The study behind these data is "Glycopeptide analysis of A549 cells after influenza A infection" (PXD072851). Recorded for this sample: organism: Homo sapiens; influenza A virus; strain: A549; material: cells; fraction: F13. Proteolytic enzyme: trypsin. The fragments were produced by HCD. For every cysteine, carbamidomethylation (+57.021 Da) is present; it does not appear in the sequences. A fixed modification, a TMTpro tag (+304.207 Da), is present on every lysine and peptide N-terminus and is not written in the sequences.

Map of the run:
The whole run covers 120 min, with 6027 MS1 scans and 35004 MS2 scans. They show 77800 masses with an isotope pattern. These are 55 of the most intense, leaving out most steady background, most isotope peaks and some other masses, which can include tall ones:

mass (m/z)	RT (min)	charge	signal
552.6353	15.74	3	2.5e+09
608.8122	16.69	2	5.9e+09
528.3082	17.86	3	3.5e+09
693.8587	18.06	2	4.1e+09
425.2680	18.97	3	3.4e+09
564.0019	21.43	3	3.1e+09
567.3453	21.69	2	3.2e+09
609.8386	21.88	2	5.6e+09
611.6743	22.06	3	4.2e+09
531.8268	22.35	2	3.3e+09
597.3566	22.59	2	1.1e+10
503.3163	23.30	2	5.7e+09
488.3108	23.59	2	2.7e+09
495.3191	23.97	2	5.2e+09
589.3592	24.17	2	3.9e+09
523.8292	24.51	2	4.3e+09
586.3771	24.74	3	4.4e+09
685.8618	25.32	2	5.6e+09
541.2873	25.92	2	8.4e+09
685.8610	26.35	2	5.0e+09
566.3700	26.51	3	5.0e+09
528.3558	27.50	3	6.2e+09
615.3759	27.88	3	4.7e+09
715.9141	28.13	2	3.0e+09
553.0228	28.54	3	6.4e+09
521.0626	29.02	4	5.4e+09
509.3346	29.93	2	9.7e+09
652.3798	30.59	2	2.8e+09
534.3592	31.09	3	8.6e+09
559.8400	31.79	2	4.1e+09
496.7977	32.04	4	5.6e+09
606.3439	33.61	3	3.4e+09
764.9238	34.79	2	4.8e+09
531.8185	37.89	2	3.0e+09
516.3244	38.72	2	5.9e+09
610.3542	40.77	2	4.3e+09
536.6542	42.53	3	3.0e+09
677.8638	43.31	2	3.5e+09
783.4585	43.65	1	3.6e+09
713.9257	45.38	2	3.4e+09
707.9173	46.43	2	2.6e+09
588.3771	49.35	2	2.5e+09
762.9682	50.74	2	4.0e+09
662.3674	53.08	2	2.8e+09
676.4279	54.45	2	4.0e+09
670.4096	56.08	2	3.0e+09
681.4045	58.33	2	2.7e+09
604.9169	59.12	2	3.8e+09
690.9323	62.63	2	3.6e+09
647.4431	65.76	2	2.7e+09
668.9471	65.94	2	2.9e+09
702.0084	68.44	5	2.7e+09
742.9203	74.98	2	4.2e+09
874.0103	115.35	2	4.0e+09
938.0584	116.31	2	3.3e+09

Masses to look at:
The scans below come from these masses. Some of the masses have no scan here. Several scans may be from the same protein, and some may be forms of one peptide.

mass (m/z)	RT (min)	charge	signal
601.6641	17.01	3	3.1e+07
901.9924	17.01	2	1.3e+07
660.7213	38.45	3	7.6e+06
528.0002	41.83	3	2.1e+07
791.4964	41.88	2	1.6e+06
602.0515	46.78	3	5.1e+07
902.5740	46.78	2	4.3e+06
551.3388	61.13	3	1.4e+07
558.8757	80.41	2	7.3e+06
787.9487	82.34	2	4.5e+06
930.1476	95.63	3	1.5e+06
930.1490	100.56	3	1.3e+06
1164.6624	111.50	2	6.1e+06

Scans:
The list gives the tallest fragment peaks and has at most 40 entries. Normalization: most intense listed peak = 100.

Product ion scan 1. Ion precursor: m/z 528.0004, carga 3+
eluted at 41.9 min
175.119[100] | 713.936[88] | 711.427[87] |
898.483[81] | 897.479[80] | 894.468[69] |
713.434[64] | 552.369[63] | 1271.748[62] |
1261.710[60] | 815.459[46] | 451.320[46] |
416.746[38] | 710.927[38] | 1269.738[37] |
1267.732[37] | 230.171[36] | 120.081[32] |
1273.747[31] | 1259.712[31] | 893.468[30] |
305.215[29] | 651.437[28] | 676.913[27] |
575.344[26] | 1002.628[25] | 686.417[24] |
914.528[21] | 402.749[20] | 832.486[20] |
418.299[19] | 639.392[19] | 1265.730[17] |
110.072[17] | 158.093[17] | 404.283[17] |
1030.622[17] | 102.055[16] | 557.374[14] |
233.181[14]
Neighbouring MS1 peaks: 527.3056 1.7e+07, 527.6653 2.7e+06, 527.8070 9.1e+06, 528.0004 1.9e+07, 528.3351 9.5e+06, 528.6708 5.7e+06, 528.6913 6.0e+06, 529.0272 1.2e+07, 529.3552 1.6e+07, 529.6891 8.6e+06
Top candidate: LREEVVTK
Reliability: 0.99
Could also be: none in contention
Peak annotations:
- 552.369: y(2)
- 815.459: b(4)-NH3
- 451.320: y(1)
- 416.746: b(4)++
- 305.215: intact tag
- 651.437: y(3)
- 1002.628: a(6)
- 686.417: b(3)-NH3
- 914.528: b(5)-NH3
- 832.486: b(4)
- 418.299: b(1)
- 1030.622: b(6)
- 102.055: Imm-E
- 557.374: b(2)-NH3

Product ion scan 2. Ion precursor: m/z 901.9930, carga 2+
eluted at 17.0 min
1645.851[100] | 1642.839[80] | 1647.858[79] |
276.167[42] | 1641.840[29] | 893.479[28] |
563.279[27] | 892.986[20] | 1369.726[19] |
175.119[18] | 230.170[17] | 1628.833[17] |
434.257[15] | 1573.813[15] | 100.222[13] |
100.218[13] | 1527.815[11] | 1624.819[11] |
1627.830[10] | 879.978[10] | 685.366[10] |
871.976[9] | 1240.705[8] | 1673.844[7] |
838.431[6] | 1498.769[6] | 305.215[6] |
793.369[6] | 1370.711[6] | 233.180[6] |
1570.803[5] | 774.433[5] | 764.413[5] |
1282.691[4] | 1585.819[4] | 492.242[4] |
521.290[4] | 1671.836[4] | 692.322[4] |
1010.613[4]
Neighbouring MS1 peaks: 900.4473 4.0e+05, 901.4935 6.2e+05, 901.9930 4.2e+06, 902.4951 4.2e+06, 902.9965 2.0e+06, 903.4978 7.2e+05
Top candidate: ESGKTEASETR
Reliability: 0.99
Could also be: none in contention
Peak annotations:
- 276.167: y(2)
- 893.479: p-NH3++
- 563.279: y(5)
- 892.986: p-H2O++
- 1369.726: y(10)
- 175.119: y(1)
- 434.257: b(1)
- 1527.815: b(9)
- 685.366: y(10)++
- 1240.705: b(6)
- 305.215: intact tag
- 793.369: y(7)
- 764.413: b(9)++
- 1282.691: y(9)
- 492.242: y(4)
- 521.290: b(2)
- 692.322: y(6)
- 1010.613: b(4)

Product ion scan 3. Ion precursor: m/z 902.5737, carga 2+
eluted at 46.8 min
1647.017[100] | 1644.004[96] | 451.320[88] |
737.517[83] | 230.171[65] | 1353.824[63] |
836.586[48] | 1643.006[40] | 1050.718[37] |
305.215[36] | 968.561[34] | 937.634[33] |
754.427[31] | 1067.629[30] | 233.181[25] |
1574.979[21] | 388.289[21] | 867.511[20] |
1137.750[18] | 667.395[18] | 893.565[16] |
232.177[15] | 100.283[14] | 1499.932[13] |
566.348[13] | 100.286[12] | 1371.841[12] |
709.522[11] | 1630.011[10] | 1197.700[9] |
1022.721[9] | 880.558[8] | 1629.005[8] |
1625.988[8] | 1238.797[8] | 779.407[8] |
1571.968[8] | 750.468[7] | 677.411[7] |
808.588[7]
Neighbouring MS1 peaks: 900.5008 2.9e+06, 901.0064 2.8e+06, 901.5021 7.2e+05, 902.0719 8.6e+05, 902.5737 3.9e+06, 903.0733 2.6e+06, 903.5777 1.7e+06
Top candidate: KVTLSTDK
Reliability: 0.99
Could also be: none in contention
Peak annotations:
- 451.320: y(1)
- 737.517: b(1)
- 1353.824: b(7)
- 836.586: b(2)
- 1050.718: b(4)
- 305.215: intact tag
- 968.561: y(6)
- 937.634: b(3)
- 754.427: y(4)
- 1067.629: y(7)
- 867.511: y(5)
- 1137.750: b(5)
- 667.395: y(3)
- 893.565: p-H2O++
- 566.348: y(2)
- 709.522: a(1)
- 1022.721: a(4)
- 1238.797: b(6)
- 677.411: b(7)++
- 808.588: a(2)

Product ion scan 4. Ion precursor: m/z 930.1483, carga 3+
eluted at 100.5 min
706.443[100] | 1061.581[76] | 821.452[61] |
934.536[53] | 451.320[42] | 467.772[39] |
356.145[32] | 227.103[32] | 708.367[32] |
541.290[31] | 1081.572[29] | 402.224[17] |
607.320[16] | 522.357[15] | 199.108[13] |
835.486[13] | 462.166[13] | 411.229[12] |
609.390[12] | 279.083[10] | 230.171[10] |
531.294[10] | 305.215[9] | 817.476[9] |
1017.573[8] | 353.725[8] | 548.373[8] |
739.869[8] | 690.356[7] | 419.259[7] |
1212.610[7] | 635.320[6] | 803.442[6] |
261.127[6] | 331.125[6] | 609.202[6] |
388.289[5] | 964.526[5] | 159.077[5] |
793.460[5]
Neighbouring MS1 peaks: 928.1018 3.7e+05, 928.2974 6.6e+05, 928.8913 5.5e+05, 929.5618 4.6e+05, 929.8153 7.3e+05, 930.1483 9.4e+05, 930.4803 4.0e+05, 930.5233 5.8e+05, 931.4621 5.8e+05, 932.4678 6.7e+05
Top candidate: NGMTLLM[Oxidation]MGSADALPEEPSAK picked at isotope +1
Reliability: 0.99
Could also be: none in contention
Peak annotations:
- 706.443: y(4)
- 1061.581: y(7)
- 821.452: b(5)
- 934.536: b(6)
- 451.320: y(1)
- 356.145: internal PEE
- 227.103: internal PE
- 708.367: b(4)
- 1081.572: b(7)
- 607.320: b(3)
- 522.357: y(2)
- 199.108: internal PE-CO
- 835.486: y(5)
- 609.390: y(3)
- 279.083: internal M[Oxidation]M
- 531.294: y(7)++
- 305.215: intact tag
- 817.476: y(5)-H2O
- 1017.573: b(7)-CH4SO
- 353.725: y(4)++
- 690.356: b(4)-H2O
- 419.259: b(1)
- 1212.610: b(8)
- 803.442: b(5)-H2O
- 261.127: internal LM[Oxidation]
- 331.125: internal GSAD
- 964.526: y(6)
- 159.077: internal SA
- 793.460: a(5)

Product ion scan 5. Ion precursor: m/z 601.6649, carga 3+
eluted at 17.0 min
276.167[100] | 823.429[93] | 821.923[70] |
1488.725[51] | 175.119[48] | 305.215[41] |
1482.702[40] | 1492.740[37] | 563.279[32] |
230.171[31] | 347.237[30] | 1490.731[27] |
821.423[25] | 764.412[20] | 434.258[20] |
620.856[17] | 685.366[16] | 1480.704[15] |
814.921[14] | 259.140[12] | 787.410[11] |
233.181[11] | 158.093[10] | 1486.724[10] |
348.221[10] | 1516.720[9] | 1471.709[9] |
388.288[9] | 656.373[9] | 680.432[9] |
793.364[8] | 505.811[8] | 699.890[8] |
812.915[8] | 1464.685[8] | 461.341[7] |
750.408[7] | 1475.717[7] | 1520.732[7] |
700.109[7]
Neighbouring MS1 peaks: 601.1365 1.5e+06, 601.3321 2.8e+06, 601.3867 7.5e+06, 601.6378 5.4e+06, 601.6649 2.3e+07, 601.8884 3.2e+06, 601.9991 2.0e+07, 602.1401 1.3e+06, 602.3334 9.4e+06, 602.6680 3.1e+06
The same neutral mass as scan 2, in a different charge state and at about the same time. Shared peaks include that scan's b(1), b(9)++, y(1), y(2), y(5), y(7) and y(10)++.
Top candidate: ESGKTEASETR
Reliability: 0.99
Could also be: none in contention
Peak annotations:
- 276.167: y(2)
- 175.119: y(1)
- 305.215: intact tag
- 563.279: y(5)
- 764.412: b(9)++
- 434.258: b(1)
- 620.856: b(6)++
- 685.366: y(10)++
- 259.140: y(2)-NH3
- 158.093: y(1)-NH3
- 656.373: b(7)++
- 793.364: y(7)
- 505.811: b(4)++
- 699.890: b(8)++

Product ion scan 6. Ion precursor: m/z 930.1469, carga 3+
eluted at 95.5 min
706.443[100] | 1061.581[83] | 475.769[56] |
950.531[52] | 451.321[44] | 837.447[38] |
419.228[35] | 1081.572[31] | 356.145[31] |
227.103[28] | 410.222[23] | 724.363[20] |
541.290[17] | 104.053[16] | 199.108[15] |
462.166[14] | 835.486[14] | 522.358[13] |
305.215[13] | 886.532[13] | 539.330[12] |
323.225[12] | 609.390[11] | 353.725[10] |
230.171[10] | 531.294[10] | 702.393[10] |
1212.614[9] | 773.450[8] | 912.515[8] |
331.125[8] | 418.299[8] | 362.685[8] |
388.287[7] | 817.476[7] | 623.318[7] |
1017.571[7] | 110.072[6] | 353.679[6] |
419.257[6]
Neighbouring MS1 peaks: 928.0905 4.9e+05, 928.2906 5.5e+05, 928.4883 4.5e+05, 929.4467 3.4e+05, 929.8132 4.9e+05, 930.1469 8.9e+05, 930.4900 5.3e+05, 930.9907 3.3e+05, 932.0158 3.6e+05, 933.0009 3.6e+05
Top candidate: NGM[Oxidation]TLLMMGSADALPEEPSAK picked at isotope +1
Reliability: 0.99
Could also be: none in contention
Peak annotations:
- 706.443: y(4)
- 1061.581: y(7)
- 950.531: b(6)
- 451.321: y(1)
- 837.447: b(5)
- 1081.572: b(7)
- 356.145: internal PEE
- 227.103: internal PE
- 724.363: b(4)
- 104.053: Imm-M
- 199.108: internal PE-CO
- 835.486: y(5)
- 522.358: y(2)
- 305.215: intact tag
- 886.532: b(6)-CH4SO
- 609.390: y(3)
- 353.725: y(4)++
- 531.294: y(7)++
- 1212.614: b(8)
- 773.450: b(5)-CH4SO
- 331.125: internal GSAD
- 817.476: y(5)-H2O
- 623.318: b(3)
- 1017.571: b(7)-CH4SO
- 419.257: b(1)

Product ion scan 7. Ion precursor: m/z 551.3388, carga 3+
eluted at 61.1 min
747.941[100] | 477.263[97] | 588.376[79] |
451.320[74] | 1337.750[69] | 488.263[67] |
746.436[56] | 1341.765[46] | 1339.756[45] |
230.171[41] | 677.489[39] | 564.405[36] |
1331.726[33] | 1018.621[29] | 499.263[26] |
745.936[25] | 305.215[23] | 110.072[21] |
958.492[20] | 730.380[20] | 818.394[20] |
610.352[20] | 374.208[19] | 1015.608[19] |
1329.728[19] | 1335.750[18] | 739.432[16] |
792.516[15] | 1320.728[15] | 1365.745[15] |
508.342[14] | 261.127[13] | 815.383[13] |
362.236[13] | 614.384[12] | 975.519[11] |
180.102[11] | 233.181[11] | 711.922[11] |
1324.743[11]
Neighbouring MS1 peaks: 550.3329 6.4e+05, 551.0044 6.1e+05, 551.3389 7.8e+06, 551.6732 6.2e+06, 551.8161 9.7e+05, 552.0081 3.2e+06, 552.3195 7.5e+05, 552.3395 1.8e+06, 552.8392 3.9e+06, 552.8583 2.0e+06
Top candidate: GDNRLDLLK
Reliability: 0.99
Could also be: none in contention
Peak annotations:
- 477.263: b(2)
- 588.376: y(7)++
- 451.320: y(1)
- 488.263: b(6)++
- 677.489: y(3)
- 564.405: y(2)
- 499.263: internal DNRL
- 305.215: intact tag
- 958.492: b(6)-NH3
- 730.380: b(4)-NH3
- 374.208: b(4)++
- 792.516: y(4)
- 362.236: b(1)
- 975.519: b(6)

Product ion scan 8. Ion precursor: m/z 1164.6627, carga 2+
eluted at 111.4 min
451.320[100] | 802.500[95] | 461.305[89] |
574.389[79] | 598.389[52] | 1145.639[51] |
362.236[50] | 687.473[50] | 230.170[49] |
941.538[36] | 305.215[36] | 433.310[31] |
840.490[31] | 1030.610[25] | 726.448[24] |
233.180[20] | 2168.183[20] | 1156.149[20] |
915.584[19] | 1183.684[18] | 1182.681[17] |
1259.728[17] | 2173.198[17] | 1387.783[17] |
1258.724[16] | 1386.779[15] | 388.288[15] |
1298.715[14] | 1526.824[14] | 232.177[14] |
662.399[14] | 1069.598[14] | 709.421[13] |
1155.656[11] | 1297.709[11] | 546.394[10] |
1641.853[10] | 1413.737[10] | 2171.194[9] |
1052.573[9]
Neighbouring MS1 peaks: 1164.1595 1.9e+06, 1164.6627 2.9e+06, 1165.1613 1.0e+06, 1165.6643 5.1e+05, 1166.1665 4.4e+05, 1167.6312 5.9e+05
Top candidate: GVLLDIDDLQTNQFK picked at isotope +1
Reliability: 0.99
Could also be: none in contention
Peak annotations:
- 451.320: y(1)
- 802.500: b(5)
- 461.305: b(2)
- 574.389: b(3)
- 598.389: y(2)
- 1145.639: b(8)
- 362.236: b(1)
- 687.473: b(4)
- 941.538: y(5)
- 305.215: intact tag
- 433.310: a(2)
- 840.490: y(4)
- 1030.610: b(7)
- 726.448: y(3)
- 1156.149: p-NH3++ 13C
- 915.584: b(6)
- 1183.684: y(7) 13C
- 1182.681: y(7)
- 1259.728: b(9) 13C
- 1387.783: b(10) 13C
- 1258.724: b(9)
- 1386.779: b(10)
- 1298.715: y(8) 13C
- 1069.598: y(6)
- 709.421: y(3)-NH3
- 1155.656: p-NH3++
- 1297.709: y(8)
- 546.394: a(3)
- 1052.573: y(6)-NH3

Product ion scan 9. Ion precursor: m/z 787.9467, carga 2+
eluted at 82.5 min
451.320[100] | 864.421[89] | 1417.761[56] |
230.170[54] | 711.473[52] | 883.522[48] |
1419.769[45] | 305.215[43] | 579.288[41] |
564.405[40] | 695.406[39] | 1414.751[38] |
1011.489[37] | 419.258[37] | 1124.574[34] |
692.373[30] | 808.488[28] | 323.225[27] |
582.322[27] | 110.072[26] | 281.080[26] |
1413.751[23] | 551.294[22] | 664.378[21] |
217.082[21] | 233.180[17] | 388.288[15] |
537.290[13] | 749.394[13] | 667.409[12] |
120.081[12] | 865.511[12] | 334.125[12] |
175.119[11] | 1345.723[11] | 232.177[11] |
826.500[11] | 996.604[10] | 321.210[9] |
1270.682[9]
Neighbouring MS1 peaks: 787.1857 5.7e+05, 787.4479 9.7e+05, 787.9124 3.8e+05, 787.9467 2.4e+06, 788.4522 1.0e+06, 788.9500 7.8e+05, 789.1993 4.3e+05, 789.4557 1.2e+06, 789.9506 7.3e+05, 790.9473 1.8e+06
Top candidate: NCIGDFLK
Reliability: 0.99
Could also be: none in contention
Peak annotations:
- 451.320: y(1)
- 864.421: b(5)
- 711.473: y(3)
- 883.522: y(5)
- 305.215: intact tag
- 579.288: b(2)
- 564.405: y(2)
- 1011.489: b(6)
- 419.258: b(1)
- 1124.574: b(7)
- 692.373: b(3)
- 808.488: y(4)-H2O
- 551.294: a(2)
- 664.378: a(3)
- 749.394: b(4)
- 120.081: Imm-F
- 865.511: y(5)-H2O
- 826.500: y(4)
- 996.604: y(6)

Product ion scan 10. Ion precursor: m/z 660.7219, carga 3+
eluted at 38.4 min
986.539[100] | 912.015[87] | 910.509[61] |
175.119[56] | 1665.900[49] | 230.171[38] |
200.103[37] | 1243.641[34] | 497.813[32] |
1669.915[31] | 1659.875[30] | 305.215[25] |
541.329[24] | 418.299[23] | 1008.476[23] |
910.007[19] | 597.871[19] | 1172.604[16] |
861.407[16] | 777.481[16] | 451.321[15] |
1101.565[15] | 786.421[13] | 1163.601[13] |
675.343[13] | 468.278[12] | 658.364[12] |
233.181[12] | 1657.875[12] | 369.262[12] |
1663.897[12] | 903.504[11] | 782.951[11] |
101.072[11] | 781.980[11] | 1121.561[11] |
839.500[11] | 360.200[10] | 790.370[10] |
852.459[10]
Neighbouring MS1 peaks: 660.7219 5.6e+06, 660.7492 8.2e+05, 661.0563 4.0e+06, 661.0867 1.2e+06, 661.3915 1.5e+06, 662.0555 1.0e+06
Top candidate: KAADSLQQNLQR
Reliability: 0.99
Could also be: none in contention
Peak annotations:
- 986.539: y(8)
- 175.119: y(1)
- 1243.641: y(11)
- 497.813: b(4)++
- 305.215: intact tag
- 541.329: b(5)++
- 597.871: b(6)++
- 1172.604: y(10)
- 1101.565: y(9)
- 786.421: y(6)
- 658.364: y(5)
- 369.262: b(1)++
- 782.951: b(9)++
- 101.072: Imm-Q
- 839.500: b(10)++

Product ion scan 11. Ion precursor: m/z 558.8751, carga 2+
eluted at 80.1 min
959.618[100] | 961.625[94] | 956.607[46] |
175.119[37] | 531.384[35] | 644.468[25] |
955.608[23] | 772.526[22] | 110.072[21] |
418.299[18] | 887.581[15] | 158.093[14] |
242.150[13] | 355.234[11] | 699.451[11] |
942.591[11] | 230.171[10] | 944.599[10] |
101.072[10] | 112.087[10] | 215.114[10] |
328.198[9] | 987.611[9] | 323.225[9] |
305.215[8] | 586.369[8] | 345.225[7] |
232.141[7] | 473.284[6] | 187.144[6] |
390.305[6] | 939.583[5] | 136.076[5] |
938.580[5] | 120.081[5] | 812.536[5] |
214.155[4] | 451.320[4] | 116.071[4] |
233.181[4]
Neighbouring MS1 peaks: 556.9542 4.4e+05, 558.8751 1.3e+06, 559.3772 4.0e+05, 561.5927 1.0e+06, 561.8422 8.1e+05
Top candidate: LILQIGR
Reliability: 0.99
Could also be: none in contention
Peak annotations:
- 175.119: y(1)
- 531.384: b(2)
- 644.468: b(3)
- 772.526: b(4)
- 418.299: b(1)
- 158.093: y(1)-NH3
- 355.234: internal ILQ
- 699.451: y(6)
- 101.072: Imm-Q
- 112.087: Imm-R-NH3
- 215.114: y(2)-NH3
- 328.198: y(3)-NH3
- 305.215: intact tag
- 586.369: y(5)
- 345.225: y(3)
- 232.141: y(2)
- 473.284: y(4)
- 390.305: a(1)

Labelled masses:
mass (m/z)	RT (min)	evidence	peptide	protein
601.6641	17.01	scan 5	ESGKTEASETR	KNOP1
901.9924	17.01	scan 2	ESGKTEASETR	KNOP1
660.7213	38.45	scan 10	KAADSLQQNLQR	KNOP1
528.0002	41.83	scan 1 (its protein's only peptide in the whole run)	LREEVVTK	IQGAP2 (rests on one peptide)
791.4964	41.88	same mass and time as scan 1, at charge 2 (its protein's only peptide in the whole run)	LREEVVTK	IQGAP2 (rests on one peptide)
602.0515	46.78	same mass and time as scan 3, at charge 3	KVTLSTDK	IARS1
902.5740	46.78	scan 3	KVTLSTDK	IARS1
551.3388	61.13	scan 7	GDNRLDLLK	IARS1
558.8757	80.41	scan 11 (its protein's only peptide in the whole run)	LILQIGR	ALG13 (rests on one peptide)
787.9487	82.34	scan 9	NCIGDFLK	CAND1
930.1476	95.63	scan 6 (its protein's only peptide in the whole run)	NGM[Oxidation]TLLMMGSADALPEEPSAK picked at isotope +1	USP14 (rests on one peptide)
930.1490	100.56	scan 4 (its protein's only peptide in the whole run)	NGMTLLM[Oxidation]MGSADALPEEPSAK picked at isotope +1	USP14 (rests on one peptide)
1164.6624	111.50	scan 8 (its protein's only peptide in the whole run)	GVLLDIDDLQTNQFK picked at isotope +1	IQGAP2 (rests on one peptide)

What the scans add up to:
- Scans 1 and 8: 2 peptides of Ras GTPase-activating-like protein IQGAP2 (IQGAP2, Q13576). These scans cover residues 807-814 and 1490-1504 of its 1575 residues.
- Scans 2, 5 and 10: 2 peptides of Lysine-rich nucleolar protein 1 (KNOP1, Q1ED39). These scans cover residues 342-352 and 407-418 of its 458 residues.
- Scans 3 and 7: 2 peptides of Isoleucine--tRNA ligase, cytoplasmic (IARS1, P41252). These scans cover residues 878-885 and 1105-1113 of its 1262 residues.